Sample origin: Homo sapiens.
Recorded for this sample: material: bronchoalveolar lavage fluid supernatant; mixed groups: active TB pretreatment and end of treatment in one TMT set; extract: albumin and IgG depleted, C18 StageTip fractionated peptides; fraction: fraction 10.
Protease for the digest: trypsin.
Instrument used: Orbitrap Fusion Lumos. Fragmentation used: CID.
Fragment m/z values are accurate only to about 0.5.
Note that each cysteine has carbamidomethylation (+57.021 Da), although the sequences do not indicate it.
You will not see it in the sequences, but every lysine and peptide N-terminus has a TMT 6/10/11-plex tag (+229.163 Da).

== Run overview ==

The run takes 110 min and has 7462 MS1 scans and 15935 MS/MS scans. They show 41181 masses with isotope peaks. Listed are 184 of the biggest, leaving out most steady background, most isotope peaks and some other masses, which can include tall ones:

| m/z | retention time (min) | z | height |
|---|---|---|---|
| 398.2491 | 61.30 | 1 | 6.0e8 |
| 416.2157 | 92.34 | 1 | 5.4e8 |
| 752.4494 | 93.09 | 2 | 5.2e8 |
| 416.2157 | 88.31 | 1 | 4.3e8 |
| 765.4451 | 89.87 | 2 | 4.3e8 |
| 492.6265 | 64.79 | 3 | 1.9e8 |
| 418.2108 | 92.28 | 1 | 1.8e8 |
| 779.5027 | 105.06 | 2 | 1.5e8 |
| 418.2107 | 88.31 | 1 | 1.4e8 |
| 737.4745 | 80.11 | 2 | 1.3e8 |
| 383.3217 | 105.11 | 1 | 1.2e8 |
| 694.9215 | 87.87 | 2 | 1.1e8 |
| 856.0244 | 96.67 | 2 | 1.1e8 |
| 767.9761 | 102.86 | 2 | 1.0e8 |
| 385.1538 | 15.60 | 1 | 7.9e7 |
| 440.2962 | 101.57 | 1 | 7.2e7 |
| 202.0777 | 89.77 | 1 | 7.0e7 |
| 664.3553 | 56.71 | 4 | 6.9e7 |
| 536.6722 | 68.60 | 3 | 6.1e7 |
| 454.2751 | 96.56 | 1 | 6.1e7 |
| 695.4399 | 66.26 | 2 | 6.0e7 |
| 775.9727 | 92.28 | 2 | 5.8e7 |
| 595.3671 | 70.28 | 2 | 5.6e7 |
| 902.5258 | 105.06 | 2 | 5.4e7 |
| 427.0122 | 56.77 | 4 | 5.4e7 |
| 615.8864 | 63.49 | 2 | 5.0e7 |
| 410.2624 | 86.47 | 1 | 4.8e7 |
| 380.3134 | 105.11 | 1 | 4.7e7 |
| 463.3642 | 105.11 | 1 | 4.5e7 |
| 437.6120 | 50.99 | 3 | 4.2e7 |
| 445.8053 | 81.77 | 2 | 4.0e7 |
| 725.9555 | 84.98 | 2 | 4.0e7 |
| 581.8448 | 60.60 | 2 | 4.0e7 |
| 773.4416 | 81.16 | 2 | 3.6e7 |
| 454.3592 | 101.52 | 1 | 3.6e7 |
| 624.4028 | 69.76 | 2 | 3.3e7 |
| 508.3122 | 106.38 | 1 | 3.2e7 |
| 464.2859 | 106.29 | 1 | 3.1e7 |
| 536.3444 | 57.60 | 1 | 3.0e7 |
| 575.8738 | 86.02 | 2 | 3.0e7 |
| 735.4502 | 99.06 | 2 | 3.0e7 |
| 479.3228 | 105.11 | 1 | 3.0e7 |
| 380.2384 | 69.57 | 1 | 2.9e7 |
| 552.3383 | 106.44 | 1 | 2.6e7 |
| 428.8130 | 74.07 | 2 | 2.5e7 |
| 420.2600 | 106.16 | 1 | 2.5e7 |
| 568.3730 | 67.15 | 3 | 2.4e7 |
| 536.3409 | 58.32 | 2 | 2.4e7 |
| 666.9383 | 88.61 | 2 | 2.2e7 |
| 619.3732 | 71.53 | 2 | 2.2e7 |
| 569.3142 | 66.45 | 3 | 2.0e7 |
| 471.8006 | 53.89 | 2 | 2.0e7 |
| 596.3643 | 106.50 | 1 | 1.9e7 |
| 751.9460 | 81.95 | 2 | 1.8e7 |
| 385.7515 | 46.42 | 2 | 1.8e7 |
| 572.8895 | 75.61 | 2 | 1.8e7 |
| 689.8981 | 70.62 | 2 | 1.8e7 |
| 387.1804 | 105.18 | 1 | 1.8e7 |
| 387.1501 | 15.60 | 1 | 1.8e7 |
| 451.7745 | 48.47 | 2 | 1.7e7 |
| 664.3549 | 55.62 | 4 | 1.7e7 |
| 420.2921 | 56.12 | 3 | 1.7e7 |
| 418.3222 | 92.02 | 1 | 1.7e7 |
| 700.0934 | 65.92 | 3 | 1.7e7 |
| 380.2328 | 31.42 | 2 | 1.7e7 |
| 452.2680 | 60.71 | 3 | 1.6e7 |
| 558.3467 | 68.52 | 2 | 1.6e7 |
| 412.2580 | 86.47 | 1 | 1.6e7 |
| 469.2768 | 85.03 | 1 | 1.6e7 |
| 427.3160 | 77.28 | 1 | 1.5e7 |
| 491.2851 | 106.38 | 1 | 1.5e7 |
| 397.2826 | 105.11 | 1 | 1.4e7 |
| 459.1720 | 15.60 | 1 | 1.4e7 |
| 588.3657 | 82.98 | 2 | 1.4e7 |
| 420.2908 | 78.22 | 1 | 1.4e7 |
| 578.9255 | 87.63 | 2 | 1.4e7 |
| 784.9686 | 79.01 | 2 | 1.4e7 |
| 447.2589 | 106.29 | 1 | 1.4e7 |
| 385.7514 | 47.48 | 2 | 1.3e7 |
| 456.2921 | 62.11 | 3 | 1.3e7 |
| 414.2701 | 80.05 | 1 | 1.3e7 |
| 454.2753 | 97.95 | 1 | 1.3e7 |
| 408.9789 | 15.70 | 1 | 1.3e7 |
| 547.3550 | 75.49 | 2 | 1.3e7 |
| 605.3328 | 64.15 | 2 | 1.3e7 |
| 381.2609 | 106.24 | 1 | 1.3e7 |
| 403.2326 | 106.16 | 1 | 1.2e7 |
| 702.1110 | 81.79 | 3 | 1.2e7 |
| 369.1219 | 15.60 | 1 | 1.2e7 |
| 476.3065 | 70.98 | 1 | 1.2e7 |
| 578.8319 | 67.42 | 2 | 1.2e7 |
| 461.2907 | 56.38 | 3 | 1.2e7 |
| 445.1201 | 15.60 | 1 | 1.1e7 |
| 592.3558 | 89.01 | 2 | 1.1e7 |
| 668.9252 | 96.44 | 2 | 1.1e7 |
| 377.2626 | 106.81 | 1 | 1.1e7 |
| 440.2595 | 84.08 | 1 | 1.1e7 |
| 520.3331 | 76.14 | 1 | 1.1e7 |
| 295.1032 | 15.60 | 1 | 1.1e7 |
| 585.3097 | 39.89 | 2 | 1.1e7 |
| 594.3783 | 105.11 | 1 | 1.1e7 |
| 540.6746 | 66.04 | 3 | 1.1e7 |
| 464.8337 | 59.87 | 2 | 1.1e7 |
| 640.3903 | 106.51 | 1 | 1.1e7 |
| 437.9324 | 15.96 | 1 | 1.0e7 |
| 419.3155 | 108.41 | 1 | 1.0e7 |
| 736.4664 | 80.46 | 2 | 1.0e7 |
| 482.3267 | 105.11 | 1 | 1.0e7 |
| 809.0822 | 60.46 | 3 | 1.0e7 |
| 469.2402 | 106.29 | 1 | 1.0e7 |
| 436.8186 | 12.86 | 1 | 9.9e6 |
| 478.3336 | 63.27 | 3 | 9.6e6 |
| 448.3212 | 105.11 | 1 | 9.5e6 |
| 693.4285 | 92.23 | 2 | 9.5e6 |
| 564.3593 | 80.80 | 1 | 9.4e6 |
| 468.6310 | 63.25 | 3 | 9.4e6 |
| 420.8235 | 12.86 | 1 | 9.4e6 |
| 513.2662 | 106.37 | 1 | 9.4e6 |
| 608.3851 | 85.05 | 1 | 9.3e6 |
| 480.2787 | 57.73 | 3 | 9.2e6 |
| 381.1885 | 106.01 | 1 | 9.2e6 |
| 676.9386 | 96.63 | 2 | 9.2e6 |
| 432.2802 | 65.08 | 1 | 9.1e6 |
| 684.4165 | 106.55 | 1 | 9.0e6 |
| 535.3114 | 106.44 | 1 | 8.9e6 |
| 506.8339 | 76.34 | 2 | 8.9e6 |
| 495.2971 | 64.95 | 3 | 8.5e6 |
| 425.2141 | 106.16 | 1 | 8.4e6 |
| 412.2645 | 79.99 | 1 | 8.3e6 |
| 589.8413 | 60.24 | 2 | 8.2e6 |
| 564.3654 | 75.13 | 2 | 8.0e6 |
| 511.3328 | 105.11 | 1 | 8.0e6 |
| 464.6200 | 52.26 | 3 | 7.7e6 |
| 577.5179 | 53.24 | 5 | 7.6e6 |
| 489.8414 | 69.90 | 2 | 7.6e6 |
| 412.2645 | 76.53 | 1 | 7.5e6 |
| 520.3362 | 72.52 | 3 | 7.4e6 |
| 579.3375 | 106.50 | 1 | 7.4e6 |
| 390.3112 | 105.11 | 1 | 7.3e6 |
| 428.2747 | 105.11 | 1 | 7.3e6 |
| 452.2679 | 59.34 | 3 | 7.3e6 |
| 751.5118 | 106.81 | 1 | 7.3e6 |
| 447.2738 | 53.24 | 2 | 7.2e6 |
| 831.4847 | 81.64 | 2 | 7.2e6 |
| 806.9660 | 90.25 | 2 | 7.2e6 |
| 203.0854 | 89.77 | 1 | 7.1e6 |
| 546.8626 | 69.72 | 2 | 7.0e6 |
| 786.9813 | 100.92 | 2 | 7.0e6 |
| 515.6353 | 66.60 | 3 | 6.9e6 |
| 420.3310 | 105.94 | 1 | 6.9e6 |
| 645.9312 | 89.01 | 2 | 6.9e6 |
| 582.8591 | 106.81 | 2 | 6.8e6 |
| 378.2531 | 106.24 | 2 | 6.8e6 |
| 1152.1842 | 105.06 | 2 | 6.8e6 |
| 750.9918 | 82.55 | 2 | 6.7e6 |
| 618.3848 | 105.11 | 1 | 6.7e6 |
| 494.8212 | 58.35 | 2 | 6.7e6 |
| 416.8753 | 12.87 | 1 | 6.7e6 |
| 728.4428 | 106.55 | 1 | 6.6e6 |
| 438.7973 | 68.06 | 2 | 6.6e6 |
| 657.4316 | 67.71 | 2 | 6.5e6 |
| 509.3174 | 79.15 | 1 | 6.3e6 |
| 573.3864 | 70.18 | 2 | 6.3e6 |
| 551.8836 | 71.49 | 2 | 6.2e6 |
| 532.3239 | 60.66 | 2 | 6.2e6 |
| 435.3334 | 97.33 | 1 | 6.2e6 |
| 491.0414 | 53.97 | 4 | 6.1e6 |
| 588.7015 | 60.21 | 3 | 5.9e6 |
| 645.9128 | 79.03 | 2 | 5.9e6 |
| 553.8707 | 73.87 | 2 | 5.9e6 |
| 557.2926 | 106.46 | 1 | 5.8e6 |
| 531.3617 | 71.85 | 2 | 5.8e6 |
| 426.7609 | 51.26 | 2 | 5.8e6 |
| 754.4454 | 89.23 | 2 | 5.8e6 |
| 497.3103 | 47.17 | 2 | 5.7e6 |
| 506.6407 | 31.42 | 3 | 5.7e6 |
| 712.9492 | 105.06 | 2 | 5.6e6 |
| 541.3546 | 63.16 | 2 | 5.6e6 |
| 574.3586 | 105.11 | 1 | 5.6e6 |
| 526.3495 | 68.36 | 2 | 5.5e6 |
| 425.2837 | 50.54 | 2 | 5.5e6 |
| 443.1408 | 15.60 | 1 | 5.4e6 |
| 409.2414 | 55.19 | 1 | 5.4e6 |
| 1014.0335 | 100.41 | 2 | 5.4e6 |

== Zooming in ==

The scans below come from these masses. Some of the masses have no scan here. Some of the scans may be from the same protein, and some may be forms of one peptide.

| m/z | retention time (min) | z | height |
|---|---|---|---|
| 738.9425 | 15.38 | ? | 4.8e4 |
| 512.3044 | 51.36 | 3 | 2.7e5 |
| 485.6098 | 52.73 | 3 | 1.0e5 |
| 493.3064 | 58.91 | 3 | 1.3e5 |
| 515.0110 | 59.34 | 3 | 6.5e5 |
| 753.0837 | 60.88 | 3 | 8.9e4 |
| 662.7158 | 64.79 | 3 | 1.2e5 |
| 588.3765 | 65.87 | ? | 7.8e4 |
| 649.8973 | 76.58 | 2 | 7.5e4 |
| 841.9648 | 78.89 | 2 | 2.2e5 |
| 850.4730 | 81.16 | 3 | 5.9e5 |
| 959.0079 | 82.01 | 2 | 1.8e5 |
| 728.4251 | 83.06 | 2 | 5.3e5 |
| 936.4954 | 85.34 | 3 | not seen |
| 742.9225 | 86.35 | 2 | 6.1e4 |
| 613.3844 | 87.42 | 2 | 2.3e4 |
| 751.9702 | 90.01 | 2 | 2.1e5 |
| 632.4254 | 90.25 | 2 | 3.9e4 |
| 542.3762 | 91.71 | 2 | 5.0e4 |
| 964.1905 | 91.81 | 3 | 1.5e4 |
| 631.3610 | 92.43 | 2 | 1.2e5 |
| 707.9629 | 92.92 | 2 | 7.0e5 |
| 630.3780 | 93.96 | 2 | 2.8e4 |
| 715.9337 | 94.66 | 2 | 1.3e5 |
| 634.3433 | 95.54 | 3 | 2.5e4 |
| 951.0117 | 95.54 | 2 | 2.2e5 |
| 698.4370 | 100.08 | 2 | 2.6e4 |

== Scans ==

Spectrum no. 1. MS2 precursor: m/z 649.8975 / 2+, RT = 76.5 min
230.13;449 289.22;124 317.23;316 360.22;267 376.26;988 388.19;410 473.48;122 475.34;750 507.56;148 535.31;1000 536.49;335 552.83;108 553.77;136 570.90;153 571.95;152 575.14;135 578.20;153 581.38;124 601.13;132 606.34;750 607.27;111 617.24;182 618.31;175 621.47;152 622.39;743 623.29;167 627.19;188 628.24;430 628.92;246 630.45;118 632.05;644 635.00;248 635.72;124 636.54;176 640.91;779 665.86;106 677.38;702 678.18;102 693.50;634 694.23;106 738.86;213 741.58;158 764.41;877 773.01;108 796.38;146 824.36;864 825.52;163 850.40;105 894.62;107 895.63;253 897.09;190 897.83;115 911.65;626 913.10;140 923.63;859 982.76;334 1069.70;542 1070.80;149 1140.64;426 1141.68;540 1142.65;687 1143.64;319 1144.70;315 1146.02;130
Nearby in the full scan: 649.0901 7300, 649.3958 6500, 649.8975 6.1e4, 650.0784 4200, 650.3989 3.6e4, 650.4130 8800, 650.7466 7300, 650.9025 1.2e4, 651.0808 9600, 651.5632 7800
Assignment: SAFAAFVK, probability 0.99
Protein: Complement C3 (C3, P01024)
Explained peaks: y1 376.26; y2 475.34; y3 622.39; y4 693.50; y5 764.41; y6 911.65; y7 982.76; b1 317.23; b2 388.19; b3 535.31; b4 606.34; b5 677.38; b6 824.36; b7 923.63; a1 289.22; a2 360.22; prec-H2O++ 640.91; b3 iso1 536.49; b4 iso1 607.27; y3 iso1 623.29; b5 iso1 678.18; b6 iso1 825.52

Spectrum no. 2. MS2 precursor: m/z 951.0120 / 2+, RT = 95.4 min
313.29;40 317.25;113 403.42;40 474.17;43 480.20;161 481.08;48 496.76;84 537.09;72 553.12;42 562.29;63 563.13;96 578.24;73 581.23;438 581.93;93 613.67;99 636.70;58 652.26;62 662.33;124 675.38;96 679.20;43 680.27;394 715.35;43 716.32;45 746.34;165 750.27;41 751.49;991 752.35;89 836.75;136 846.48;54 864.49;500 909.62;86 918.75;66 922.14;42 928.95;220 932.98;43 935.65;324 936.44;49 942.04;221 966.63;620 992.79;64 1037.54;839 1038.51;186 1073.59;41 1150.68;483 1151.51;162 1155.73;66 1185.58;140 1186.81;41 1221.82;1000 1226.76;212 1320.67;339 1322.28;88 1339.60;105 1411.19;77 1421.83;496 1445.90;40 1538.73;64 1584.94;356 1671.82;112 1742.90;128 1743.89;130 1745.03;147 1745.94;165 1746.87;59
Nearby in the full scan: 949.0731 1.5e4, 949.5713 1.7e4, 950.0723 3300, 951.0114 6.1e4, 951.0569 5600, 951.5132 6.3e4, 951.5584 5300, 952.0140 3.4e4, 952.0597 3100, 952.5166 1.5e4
Assignment: SYTVAIAGYALAQMGR, probability 0.99
Protein: Complement C3 (C3, P01024)
Explained peaks: y5 562.29; y6 675.38; y7 746.34; y8 909.62; y9 966.63; y10 1037.54; y11 1150.68; y12 1221.82; y13 1320.67; y14 1421.83; y15 1584.94; b1 317.25; b2 480.20; b3 581.23; b4 680.27; b5 751.49; b6 864.49; b7 935.65; b8 992.79; b9 1155.73; b10 1226.76; b11 1339.60; b13 1538.73; y4-NH3 474.17; b4-H2O 662.33; b6-H2O 846.48; a6 836.75; prec-H2O++ 942.04; b2 iso1 481.08; b5 iso1 752.35; y10 iso1 1038.51; y11 iso1 1151.51

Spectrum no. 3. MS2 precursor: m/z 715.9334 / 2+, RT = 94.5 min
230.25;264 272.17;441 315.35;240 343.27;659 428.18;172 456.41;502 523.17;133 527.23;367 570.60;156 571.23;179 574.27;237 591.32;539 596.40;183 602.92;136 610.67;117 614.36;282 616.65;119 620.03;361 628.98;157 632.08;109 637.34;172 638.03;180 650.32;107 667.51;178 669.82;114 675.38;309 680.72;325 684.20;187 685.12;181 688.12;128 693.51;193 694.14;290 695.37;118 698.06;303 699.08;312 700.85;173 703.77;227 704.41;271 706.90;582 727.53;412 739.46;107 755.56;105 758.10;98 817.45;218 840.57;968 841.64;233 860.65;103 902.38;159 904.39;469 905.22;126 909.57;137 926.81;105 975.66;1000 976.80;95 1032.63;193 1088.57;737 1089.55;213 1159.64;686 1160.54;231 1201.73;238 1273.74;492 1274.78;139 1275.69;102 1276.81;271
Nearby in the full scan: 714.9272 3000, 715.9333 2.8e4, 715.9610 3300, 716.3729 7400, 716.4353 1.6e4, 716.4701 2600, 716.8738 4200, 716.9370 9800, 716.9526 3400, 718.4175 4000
Assignment: LIASLIPMTSR, probability 0.99
Protein: Transmembrane channel-like protein 5 (TMC5, Q6UXY8)
Explained peaks: y5 591.32; y6 704.41; y7 817.45; y8 904.39; y9 975.66; y10 1088.57; b1 343.27; b2 456.41; b3 527.23; b4 614.36; b5 727.53; b6 840.57; y5-NH3 574.27; b4-H2O 596.40; a1 315.35; a2 428.18; prec-H2O++ 706.90; b6 iso1 841.64; y8 iso1 905.22; y9 iso1 976.80; y10 iso1 1089.55

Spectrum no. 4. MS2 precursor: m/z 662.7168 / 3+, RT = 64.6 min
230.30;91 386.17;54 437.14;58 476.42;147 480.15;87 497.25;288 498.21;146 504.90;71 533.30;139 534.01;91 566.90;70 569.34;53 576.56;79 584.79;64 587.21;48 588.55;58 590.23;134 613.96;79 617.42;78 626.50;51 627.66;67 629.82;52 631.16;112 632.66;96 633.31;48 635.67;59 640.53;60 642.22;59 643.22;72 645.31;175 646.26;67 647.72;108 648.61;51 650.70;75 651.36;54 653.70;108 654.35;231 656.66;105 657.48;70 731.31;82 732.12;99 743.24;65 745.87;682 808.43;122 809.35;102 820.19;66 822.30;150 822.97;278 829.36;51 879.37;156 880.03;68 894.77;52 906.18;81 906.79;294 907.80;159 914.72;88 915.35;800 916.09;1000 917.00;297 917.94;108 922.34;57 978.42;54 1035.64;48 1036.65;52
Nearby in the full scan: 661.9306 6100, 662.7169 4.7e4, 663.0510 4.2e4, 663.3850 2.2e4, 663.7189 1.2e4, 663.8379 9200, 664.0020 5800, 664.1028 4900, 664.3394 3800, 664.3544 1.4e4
Assignment: LCGTFLGGPKPPQR, probability 0.99
Protein: Cathepsin B (CTSB, P07858)
Explained peaks: y4 497.25; y7++ 504.90; y8++ 533.30; y9++ 590.23; y13++ 822.30; b5 808.43; b7 978.42; b8 1035.64; b9++ 566.90; b10++ 745.87; b13++ 906.79; y6++ or y11+++ 476.42

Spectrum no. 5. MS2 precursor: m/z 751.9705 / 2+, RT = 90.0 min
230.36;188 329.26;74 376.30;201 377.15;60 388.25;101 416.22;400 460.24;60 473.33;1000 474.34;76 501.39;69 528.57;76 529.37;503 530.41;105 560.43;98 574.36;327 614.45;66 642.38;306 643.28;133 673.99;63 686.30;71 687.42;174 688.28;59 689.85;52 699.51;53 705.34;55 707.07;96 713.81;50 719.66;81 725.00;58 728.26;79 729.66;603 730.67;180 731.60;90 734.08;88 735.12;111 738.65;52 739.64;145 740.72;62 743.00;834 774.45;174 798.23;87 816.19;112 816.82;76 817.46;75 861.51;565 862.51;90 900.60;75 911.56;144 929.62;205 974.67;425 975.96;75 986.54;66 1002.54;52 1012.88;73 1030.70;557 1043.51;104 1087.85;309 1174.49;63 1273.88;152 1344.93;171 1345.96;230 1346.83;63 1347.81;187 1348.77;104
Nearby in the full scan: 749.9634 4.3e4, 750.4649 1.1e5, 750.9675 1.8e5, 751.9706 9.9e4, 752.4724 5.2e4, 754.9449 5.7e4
Assignment: WIISSLTPK, probability 0.99
Protein: Coagulation factor V (F5, P12259)
Explained peaks: y1 376.30; y2 473.33; y3 574.36; y4 687.42; y5 774.45; y6 861.51; y7 974.67; y8 1087.85; b1 416.22; b2 529.37; b3 642.38; b6 929.62; b7 1030.70; b6-H2O 911.56; a1 388.25; a2 501.39; a3 614.45; a7 1002.54; prec-H2O++ 743.00; y1 iso1 377.15; y2 iso1 474.34; b2 iso1 530.41; b3 iso1 643.28; y4 iso1 688.28; y6 iso1 862.51

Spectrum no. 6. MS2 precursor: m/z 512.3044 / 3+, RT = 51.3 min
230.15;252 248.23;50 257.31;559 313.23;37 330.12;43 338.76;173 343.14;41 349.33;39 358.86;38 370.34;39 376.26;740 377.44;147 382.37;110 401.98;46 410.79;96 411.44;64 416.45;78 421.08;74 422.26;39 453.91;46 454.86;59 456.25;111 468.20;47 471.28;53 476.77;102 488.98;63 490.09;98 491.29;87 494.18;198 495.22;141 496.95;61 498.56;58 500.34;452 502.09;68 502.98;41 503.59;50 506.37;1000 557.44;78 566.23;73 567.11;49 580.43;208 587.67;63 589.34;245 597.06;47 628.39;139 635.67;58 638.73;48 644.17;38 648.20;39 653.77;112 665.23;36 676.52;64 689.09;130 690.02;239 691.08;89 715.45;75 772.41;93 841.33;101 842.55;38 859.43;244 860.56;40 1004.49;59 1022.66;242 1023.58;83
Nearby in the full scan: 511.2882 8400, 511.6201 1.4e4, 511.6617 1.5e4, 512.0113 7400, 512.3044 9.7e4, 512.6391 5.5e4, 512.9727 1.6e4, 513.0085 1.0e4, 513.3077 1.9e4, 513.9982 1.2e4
Assignment: LITASGSYHK, probability 0.99
Protein: Macrophage mannose receptor 1 (MRC1, P22897)
Explained peaks: y1 376.26; y2++ 257.31; y3++ 338.76; y4++ 382.37; y5++ 410.79; y7++ 490.09; b1 343.14; b2 456.25; b3 557.44; b4 628.39; b5 715.45; b6 772.41; b7 859.43; b8 1022.66; b9++ 580.43; b8-H2O 1004.49; prec-H2O+++ 506.37; y1 iso1 377.44; b7 iso1 860.56; b8 iso1 1023.58

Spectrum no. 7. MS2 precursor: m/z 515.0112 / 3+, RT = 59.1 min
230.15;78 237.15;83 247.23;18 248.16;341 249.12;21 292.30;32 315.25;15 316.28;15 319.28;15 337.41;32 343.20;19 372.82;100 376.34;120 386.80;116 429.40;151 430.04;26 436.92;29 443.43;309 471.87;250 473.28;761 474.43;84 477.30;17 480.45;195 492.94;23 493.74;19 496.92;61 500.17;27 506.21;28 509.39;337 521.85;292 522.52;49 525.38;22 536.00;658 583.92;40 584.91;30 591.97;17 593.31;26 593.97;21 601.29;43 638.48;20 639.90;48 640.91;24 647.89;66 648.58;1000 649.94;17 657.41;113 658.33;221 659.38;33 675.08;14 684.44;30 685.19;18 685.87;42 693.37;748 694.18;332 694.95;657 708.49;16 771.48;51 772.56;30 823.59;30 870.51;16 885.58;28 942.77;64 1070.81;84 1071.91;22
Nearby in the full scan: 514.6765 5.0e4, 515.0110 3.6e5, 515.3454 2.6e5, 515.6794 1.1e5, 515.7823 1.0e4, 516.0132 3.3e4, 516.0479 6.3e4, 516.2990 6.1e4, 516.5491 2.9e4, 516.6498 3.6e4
Assignment: EIQLKPK, probability 0.45; alternatively something unlisted, probability 0.55
Protein: High mobility group protein B4 (HMGB4, Q8WW32), if the peptide is right
Explained peaks: y1 376.34; y2 473.28; b5 1070.81; b5++ 536.00; y2++ or b2++ 237.15; prec-H2O+++ 509.39; y2 iso1 474.43

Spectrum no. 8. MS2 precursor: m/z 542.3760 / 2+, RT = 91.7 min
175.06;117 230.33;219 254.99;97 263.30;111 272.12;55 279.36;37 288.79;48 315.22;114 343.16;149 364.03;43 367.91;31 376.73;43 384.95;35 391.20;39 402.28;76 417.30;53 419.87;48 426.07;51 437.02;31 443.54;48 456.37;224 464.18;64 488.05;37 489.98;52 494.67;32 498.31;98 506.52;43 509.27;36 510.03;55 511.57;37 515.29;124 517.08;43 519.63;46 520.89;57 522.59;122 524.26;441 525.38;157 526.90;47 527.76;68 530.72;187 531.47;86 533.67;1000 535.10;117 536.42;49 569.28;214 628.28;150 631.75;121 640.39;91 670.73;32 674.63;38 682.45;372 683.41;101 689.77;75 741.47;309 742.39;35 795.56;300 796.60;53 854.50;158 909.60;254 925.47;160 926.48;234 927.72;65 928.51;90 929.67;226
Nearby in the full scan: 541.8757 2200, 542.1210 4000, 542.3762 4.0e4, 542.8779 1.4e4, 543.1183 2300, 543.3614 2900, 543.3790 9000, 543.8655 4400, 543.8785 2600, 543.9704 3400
Assignment: LLLLLNR, probability 0.45; alternatively ILLLLNR, probability 0.45; alternatively something unlisted, probability 0.10
Leucine and isoleucine cannot be told apart here.
Protein: General transcription factor 3C polypeptide 1 (GTF3C1, Q12789) (or a close relative)
Explained peaks (best match): y1 175.06; y3 402.28; y4 515.29; y5 628.28; y6 741.47; b1 343.16; b2 456.37; b3 569.28; b4 682.45; b5 795.56; b6 909.60; y2-NH3 272.12; y4-NH3 498.31; a1 315.22; prec-H2O++ 533.67; b4 iso1 683.41; y6 iso1 742.39; b5 iso1 796.60

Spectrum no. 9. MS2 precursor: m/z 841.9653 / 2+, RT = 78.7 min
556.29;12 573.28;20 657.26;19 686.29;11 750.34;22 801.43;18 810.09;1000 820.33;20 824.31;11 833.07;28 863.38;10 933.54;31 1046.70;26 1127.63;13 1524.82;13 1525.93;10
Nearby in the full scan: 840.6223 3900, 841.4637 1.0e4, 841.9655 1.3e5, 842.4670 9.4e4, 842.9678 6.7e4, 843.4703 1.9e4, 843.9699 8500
Assignment: YYTYLIM(ox)NK, probability 0.90
Protein: Complement C3 (C3, P01024)
Explained peaks: y4 750.34; b2 556.29; b3 657.26; b4 820.33; b5 933.54; b6 1046.70; prec-H2O++ 833.07

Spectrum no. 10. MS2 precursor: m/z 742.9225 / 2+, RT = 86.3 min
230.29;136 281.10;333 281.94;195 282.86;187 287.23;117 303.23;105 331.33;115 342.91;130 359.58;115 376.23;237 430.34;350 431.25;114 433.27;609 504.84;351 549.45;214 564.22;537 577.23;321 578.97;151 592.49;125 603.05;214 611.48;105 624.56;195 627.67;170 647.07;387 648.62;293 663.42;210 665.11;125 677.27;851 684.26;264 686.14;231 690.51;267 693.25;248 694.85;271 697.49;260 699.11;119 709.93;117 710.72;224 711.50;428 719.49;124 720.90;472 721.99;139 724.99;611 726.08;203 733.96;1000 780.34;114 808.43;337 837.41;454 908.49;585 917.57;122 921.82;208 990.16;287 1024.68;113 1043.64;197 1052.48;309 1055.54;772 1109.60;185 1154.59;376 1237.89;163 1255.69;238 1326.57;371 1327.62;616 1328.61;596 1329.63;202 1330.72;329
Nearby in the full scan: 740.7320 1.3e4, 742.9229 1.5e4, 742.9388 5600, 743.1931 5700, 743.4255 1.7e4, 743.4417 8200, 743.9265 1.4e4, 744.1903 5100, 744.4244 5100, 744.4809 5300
Assignment: TVFACLMGK, probability 0.99
Protein: Plastin-2 (LCP1, P13796) (or a close relative)
Explained peaks: y1 376.23; y2 433.27; y3 564.22; y4 677.27; y5 837.41; y6 908.49; y7 1055.54; y8 1154.59; b1 331.33; b2 430.34; b3 577.23; b5 808.43; b7 1052.48; b8 1109.60; a1 303.23; a3 549.45; prec-H2O++ 733.96; b2 iso1 431.25

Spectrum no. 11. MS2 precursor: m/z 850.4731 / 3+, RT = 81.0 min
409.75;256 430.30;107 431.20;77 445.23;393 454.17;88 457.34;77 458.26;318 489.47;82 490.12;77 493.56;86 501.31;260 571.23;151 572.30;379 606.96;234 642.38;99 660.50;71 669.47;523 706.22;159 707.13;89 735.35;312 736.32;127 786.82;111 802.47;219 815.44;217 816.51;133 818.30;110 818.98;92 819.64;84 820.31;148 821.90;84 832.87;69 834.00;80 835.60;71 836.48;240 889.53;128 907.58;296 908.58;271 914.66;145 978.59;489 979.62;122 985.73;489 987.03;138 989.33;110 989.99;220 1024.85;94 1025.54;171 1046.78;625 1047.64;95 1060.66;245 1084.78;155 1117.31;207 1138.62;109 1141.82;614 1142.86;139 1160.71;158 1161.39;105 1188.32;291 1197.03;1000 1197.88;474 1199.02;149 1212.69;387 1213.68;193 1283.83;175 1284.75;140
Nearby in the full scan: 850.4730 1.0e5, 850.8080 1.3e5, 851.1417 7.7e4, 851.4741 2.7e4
Assignment: SLAAYTAACQAAGVAVKPWR, probability 0.99
Protein: IgGFc-binding protein (FCGBP, Q9Y6R7)
Explained peaks: y3 458.26; y4 815.44; y5 914.66; y6 985.73; y6++ 493.56; y7 1084.78; y8 1141.82; y9 1212.69; y9++ 606.96; y10 1283.83; y10++ 642.38; y12++ 786.82; y13++ 821.90; y16++ 989.99; y17++ 1025.54; y18++ 1060.66; y19++ 1117.31; b2 430.30; b3 501.31; b5 735.35; b6 836.48; b7 907.58; b8 978.59; b8++ 490.12; b9 1138.62; b11++ 669.47; b17++ 1046.78; b19++ 1188.32; b7-H2O 889.53; b11-H2O++ 660.50; b4 or y14+++ 572.30; b5 iso1 736.32; y4 iso1 816.51; b8 iso1 979.62; y8 iso1 1142.86; y9 iso1 1213.68; y10 iso1 1284.75

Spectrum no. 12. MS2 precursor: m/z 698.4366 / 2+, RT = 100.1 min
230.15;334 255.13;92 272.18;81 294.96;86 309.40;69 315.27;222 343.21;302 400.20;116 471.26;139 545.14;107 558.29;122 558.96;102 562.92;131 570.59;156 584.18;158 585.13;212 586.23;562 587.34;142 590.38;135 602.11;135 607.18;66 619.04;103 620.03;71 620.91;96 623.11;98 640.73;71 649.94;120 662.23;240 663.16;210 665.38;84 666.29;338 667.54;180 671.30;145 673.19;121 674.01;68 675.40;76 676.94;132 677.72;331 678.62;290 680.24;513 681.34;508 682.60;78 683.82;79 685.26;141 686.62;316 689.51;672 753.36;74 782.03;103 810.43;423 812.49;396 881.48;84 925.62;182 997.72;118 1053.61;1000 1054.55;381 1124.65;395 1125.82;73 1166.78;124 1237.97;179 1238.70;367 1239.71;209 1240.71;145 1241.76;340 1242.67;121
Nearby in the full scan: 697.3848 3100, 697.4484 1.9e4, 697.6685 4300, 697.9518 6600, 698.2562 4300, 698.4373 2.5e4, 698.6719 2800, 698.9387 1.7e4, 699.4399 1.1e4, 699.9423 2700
Assignment: IGWLLLQAPR, probability 0.99
Protein: Low affinity immunoglobulin gamma Fc region receptor III-B (FCGR3B, O75015) (or a close relative)
Explained peaks: y2 272.18; y4 471.26; y5 584.18; y7 810.43; y9 1053.61; b2 400.20; b3 586.23; b5 812.49; b6 925.62; b8 1124.65; y2-NH3 255.13; a1 315.27; a3 558.29; y3 or b1 343.21; prec-H2O++ 689.51; b3 iso1 587.34; y9 iso1 1054.55; b8 iso1 1125.82

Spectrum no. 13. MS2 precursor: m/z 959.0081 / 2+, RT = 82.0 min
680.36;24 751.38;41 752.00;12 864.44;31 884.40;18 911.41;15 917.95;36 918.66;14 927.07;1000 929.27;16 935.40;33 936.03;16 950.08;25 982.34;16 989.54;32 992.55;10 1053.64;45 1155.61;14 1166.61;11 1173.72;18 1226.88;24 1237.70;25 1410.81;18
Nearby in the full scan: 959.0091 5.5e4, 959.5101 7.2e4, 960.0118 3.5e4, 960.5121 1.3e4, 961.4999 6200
Compared with scan 2, this peptide measures about 15.99 Da heavier. The peaks in common include scan 2's b4, b5, b6, b7, b8, b9 and b10. Shifted by that mass: scan 2's y10 to 1053.64, y12 to 1237.70.
Assignment: SYTVAIAGYALAQM(ox)GR, probability 0.99
Protein: Complement C3 (C3, P01024)
Explained peaks: y10 1053.64; y12 1237.70; b4 680.36; b5 751.38; b6 864.44; b7 935.40; b8 992.55; b9 1155.61; b10 1226.88; b12 1410.81; prec-H2O++ 950.08

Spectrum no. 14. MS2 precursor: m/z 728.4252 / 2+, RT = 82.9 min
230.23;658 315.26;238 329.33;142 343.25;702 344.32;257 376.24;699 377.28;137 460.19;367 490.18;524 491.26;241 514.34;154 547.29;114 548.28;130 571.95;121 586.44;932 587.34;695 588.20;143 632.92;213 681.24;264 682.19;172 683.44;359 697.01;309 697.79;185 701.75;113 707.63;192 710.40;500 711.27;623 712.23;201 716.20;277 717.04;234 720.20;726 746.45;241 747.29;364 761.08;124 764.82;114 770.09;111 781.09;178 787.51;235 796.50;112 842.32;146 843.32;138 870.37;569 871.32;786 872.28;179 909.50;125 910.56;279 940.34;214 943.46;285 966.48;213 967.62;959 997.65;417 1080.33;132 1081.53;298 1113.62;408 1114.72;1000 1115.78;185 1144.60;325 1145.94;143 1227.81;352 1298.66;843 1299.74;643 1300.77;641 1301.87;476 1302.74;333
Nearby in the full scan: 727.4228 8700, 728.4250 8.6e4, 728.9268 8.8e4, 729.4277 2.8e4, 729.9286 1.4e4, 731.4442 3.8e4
Assignment: LFGYCPLK, probability 0.99
Protein: Macrophage mannose receptor 1 (MRC1, P22897)
Explained peaks: y1 376.24; y3 586.44; y4 746.45; y5 909.50; y6 966.48; y7 1113.62; b1 343.25; b2 490.18; b3 547.29; b4 710.40; b5 870.37; b6 967.62; a1 315.26; y1 iso1 377.28

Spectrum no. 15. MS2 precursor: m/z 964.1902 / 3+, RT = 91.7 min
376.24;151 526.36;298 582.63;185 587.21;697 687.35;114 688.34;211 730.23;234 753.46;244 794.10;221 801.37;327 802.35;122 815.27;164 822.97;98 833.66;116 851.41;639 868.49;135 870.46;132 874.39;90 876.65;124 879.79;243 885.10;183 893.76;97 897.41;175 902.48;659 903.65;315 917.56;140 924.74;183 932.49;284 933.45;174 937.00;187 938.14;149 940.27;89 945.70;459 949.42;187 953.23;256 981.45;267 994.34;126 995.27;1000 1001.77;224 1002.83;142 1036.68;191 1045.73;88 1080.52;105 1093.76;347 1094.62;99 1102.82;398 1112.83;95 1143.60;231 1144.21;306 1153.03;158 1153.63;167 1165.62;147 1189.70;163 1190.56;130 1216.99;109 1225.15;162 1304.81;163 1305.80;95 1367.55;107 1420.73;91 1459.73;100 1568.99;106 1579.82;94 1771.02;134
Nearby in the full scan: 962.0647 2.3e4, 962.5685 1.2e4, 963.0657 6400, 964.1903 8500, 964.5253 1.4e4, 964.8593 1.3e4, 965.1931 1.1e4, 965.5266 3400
Assignment: TEAVGQVHIFFQDGMVTLTPNK, probability 0.99
Protein: IgGFc-binding protein (FCGBP, Q9Y6R7)
Explained peaks: y1 376.24; y3 587.21; y4 688.34; y5 801.37; y6 902.48; y7 1001.77; y9 1189.70; y10 1304.81; y12 1579.82; y17++ 1102.82; b5 687.35; b6 815.27; b8++ 526.36; b11++ 730.23; b12++ 794.10; b13++ 851.41; b14++ 879.79; b15++ 945.70; b16++ 995.27; b17++ 1045.73; b19++ 1153.03; b7-NH3 897.41; b17-H2O++ 1036.68; b19-H2O++ 1143.60; y5 iso1 802.35; y6 iso1 903.65; y7 iso1 1002.83; y9 iso1 1190.56; y10 iso1 1305.80

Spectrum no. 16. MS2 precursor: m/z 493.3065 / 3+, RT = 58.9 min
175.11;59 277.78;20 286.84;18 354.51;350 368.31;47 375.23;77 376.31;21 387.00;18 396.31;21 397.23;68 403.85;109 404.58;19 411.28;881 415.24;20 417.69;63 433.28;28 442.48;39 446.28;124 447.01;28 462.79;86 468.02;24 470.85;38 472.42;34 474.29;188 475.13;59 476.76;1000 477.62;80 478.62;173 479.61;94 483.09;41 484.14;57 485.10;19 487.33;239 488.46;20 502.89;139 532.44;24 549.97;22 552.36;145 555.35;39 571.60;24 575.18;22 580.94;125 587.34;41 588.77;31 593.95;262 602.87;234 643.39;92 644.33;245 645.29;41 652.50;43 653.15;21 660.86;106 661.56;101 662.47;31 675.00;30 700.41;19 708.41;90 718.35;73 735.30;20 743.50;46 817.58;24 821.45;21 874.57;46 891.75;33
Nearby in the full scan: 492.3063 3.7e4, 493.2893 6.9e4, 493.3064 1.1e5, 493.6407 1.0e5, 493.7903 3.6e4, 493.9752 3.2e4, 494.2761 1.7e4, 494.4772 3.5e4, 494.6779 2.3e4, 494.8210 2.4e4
Assignment: RVSYVGLVTVR, probability 0.99
Protein: IgGFc-binding protein (FCGBP, Q9Y6R7)
Explained peaks: y1 175.11; y3 375.23; y4 474.29; y5 587.34; y6 644.33; y7 743.50; b4 735.30; b6++ 446.28; b7++ 502.89; b8++ 552.36; b9++ 602.87; b10++ 652.50; b3-NH3 555.35; b9-H2O++ 593.95; b10-H2O++ 643.39; prec-H2O+++ 487.33; y3 iso1 376.31; y4 iso1 475.13; y6 iso1 645.29

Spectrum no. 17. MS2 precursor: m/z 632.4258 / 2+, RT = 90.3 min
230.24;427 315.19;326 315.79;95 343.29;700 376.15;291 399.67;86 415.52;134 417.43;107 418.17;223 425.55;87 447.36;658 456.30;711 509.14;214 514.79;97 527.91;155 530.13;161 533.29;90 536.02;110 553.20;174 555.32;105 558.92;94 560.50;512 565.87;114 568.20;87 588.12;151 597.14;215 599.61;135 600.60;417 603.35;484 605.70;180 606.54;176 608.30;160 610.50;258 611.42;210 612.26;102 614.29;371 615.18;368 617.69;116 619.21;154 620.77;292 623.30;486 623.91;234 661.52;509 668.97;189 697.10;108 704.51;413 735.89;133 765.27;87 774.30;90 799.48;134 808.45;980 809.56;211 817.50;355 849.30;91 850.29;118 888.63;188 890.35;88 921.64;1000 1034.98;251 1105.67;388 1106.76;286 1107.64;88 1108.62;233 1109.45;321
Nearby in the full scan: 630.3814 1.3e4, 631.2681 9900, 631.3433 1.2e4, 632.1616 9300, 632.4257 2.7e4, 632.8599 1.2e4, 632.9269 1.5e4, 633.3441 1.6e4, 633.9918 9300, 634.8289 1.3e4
Assignment: ILFTLAK, probability 0.99
Protein: Intraflagellar transport protein 122 homolog (IFT122, Q9HBG6)
Explained peaks: y1 376.15; y2 447.36; y3 560.50; y4 661.52; y5 808.45; y6 921.64; b1 343.29; b2 456.30; b3 603.35; b4 704.51; b5 817.50; b6 888.63; b5-H2O 799.48; a1 315.19; prec-H2O++ 623.30; y5 iso1 809.56

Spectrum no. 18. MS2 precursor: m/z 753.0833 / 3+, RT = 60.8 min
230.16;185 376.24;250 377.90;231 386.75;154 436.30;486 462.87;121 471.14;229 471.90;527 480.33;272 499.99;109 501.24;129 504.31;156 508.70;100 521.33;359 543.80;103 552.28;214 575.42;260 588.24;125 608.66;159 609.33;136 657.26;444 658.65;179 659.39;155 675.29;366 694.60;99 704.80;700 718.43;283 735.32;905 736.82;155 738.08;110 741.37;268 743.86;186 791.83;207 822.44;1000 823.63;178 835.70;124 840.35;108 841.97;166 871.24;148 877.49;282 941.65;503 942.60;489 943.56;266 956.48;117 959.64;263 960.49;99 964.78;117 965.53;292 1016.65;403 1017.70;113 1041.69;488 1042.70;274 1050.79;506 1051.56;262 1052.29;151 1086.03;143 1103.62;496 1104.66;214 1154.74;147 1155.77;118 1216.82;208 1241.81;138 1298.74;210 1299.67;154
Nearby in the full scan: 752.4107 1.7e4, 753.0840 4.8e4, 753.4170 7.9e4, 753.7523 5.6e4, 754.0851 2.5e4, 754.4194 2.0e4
Assignment: VTASSPVAVLSGHSCAQK, probability 0.99
Protein: IgGFc-binding protein (FCGBP, Q9Y6R7)
Explained peaks: y1 376.24; y2 504.31; y3 575.42; y4 735.32; y5 822.44; y6 959.64; y6++ 480.33; y7 1016.65; y8 1103.62; y8++ 552.28; y9 1216.82; y10++ 658.65; y12++ 743.86; y14++ 835.70; b3 501.24; b4 588.24; b5 675.29; b7++ 436.30; b8++ 471.90; b9 1041.69; b9++ 521.33; b10 1154.74; b11 1241.81; b12 1298.74; b15++ 841.97; b16++ 877.49; b17++ 941.65; b13++ or y4-NH3 718.43; y5 iso1 823.63; y6 iso1 960.49; y7 iso1 1017.70; b9 iso1 1042.70; y8 iso1 1104.66; b10 iso1 1155.77; b12 iso1 1299.67

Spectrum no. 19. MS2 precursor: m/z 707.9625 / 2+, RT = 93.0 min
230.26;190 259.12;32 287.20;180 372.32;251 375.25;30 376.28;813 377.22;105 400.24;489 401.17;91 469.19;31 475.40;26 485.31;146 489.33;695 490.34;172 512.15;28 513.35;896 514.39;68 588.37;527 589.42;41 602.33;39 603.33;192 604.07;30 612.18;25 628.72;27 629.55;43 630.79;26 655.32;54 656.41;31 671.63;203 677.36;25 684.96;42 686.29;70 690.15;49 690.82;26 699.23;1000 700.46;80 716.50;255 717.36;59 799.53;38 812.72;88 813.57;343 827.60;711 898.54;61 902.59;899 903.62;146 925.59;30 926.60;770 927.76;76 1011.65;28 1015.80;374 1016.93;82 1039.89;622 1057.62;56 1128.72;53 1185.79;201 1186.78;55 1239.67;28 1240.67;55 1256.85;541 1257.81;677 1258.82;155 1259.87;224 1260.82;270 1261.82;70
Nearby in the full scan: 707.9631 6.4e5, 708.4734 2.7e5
Assignment: GLLWQVIK, probability 0.99
Protein: Plastin-2 (LCP1, P13796)
Explained peaks: y1 376.28; y2 489.33; y3 588.37; y4 716.50; y5 902.59; y6 1015.80; y7 1128.72; b1 287.20; b2 400.24; b3 513.35; b5 827.60; b6 926.60; a1 259.12; a2 372.32; a3 485.31; a5 799.53; a6 898.54; a7 1011.65; prec-H2O++ 699.23; y1 iso1 377.22; b2 iso1 401.17; y2 iso1 490.34; b3 iso1 514.39; y3 iso1 589.42; y4 iso1 717.36; y5 iso1 903.62; b6 iso1 927.76; y6 iso1 1016.93

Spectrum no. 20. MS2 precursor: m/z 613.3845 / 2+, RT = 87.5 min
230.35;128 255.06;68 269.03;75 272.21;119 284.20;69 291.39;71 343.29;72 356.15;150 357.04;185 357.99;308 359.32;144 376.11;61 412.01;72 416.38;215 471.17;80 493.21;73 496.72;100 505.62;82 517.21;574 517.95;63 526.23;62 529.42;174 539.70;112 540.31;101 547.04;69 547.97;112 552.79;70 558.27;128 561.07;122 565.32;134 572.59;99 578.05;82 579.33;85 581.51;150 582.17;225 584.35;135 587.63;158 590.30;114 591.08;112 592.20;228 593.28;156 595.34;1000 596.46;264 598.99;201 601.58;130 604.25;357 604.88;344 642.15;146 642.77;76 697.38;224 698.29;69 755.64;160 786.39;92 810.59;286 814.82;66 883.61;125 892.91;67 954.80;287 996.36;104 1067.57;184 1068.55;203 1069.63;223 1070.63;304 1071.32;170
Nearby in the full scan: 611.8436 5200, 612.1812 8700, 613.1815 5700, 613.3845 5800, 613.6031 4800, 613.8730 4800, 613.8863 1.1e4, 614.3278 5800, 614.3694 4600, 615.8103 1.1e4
Against scan 12, the neutral mass is about 170.10 Da lighter. The peaks in common include that scan's y2, y5 and y7. Shifted by that mass: scan 12's b3 to 416.38 (b1 here), b6 to 755.64 (b4 here), b8 to 954.80 (b6 here).
Assignment: WLLLQAPR, probability 0.99
Protein: Low affinity immunoglobulin gamma Fc region receptor III-B (FCGR3B, O75015) (or a close relative)
Explained peaks: y2 272.21; y3 343.29; y5 584.35; y6 697.38; y7 810.59; b1 416.38; b2 529.42; b4 755.64; b5 883.61; b6 954.80; prec-H2O++ 604.25; y6 iso1 698.29

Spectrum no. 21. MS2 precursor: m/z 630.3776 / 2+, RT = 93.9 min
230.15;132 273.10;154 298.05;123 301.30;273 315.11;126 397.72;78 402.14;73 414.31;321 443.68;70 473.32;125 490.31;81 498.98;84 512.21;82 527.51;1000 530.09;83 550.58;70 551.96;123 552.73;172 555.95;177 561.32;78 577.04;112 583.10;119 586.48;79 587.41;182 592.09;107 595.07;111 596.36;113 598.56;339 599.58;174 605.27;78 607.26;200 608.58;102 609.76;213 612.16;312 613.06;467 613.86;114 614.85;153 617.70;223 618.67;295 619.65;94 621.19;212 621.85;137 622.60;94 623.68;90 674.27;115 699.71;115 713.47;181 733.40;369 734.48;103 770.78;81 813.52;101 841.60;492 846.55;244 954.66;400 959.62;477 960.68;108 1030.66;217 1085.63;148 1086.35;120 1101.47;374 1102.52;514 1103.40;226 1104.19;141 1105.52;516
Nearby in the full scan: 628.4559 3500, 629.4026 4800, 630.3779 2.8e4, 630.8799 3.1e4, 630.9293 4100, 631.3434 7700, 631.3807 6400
Assignment: ALIWQLMR, probability 0.99
Protein: Plastin-2 (LCP1, P13796)
Explained peaks: y5 733.40; y6 846.55; y7 959.62; b1 301.30; b2 414.31; b3 527.51; b4 713.47; b5 841.60; b6 954.66; b7 1085.63; y3-NH3 402.14; y5 iso1 734.48; y7 iso1 960.68

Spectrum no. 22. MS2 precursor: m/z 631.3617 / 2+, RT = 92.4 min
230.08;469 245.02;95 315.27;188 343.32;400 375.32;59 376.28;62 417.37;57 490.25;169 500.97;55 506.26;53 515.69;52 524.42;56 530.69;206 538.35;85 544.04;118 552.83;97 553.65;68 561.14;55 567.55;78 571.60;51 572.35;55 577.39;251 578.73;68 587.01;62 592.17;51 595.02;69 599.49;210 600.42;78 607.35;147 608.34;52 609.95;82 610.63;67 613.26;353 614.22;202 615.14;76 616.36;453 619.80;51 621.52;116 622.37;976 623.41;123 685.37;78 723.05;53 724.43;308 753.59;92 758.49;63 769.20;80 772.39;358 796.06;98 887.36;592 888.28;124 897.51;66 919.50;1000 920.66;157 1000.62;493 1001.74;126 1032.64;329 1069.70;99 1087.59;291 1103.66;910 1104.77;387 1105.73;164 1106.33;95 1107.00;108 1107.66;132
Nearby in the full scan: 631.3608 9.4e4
Assignment: IFSFYLSR, probability 0.99
Protein: Cathepsin D (CTSD, P07339)
Explained peaks: y3 375.32; y4 538.35; y5 685.37; y6 772.39; y7 919.50; b2 490.25; b3 577.39; b4 724.43; b5 887.36; b6 1000.62; b7 1087.59; a1 315.27; b1 or y5++ 343.32; prec-H2O++ 622.37; b5 iso1 888.28; y7 iso1 920.66; b6 iso1 1001.74

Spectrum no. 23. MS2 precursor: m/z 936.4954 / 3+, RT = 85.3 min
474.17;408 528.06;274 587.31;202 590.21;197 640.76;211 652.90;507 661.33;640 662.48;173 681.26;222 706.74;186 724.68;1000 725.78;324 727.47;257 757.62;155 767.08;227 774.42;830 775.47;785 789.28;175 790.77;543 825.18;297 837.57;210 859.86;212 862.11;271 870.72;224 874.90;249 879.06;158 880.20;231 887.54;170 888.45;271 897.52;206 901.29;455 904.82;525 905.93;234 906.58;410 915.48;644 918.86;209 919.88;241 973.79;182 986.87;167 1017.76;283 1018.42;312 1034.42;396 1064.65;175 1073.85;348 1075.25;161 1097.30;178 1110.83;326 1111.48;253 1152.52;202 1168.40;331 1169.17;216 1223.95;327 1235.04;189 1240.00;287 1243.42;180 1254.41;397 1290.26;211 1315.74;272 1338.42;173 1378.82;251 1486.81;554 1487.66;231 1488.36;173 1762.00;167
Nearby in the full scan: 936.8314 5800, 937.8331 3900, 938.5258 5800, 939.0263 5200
Assignment: TMQALPYSTVGNSNNYLHLSVLR, probability 0.99
Protein: Complement C3 (C3, P01024)
Explained peaks: y4 474.17; y5 587.31; y7 837.57; y11 1315.74; y13 1486.81; y16++ 887.54; y18++ 1017.76; y19++ 1073.85; b3 590.21; b4 661.33; b5 774.42; b7 1034.42; b11 1378.82; b13++ 790.77; b15++ 904.82; b18++ 1110.83; b4 iso1 662.48; y13 iso1 1487.66

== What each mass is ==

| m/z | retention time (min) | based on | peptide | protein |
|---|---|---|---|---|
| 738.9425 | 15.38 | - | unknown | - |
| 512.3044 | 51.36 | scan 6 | LITASGSYHK | MRC1 |
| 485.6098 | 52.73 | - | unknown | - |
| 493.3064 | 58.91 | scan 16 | RVSYVGLVTVR | FCGBP |
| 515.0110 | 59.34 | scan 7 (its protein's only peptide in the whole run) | EIQLKPK (only a guess) | HMGB4, if the peptide is right (rests on one peptide) |
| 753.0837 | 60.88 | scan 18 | VTASSPVAVLSGHSCAQK | FCGBP |
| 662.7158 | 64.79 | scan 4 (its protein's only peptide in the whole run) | LCGTFLGGPKPPQR | CTSB (rests on one peptide) |
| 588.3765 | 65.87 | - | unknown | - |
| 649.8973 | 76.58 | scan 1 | SAFAAFVK | C3 |
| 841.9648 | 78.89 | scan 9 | YYTYLIM(ox)NK | C3 |
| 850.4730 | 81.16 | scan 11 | SLAAYTAACQAAGVAVKPWR | FCGBP |
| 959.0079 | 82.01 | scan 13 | SYTVAIAGYALAQM(ox)GR | C3 |
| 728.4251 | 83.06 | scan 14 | LFGYCPLK | MRC1 |
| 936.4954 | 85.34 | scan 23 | TMQALPYSTVGNSNNYLHLSVLR | C3 |
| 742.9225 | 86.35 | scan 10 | TVFACLMGK | LCP1 (or a close relative) |
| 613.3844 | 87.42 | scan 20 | WLLLQAPR | FCGR3B (or a close relative) |
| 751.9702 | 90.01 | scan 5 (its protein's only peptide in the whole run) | WIISSLTPK | F5 (rests on one peptide) |
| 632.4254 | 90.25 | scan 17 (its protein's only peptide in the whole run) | ILFTLAK | IFT122 (rests on one peptide) |
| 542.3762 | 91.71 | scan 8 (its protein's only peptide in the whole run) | LLLLLNR (I or L uncertain) | GTF3C1 (or a close relative) (rests on one peptide) |
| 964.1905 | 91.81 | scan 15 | TEAVGQVHIFFQDGMVTLTPNK | FCGBP |
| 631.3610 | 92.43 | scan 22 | IFSFYLSR | CTSD |
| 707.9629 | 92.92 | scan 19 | GLLWQVIK | LCP1 |
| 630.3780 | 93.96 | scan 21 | ALIWQLMR | LCP1 |
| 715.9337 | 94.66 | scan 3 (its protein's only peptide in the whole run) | LIASLIPMTSR | TMC5 (rests on one peptide) |
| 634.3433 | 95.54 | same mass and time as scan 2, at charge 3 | SYTVAIAGYALAQMGR | C3 |
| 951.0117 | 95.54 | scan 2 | SYTVAIAGYALAQMGR | C3 |
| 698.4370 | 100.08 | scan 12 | IGWLLLQAPR | FCGR3B (or a close relative) |

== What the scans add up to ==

- Scans 1, 2, 9, 13 and 23: 4 peptides of Complement C3 (C3, P01024). These scans cover residues 440-462, 489-497, 1064-1071 and 1186-1201 of its 1663 residues.
- Scans 6 and 14: 2 peptides of Macrophage mannose receptor 1 (MRC1, P22897). These scans cover residues 205-212 and 702-711 of its 1456 residues.
- Scans 10, 19 and 21: 3 peptides of Plastin-2 (LCP1, P13796). These scans cover residues 226-233, 493-500 and 614-622 of its 627 residues. 1 of the peptides could also come from a close relative.
- Scans 11, 15, 16 and 18: 4 peptides of IgGFc-binding protein (FCGBP, Q9Y6R7). These scans cover residues 214-231, 524-534, 5093-5112 and 5288-5309 of its 5405 residues.
- Scans 12 and 20: 2 peptides of Low affinity immunoglobulin gamma Fc region receptor III-B (FCGR3B, O75015). These scans cover residues 106-115 of its 233 residues. Each could also come from a close relative.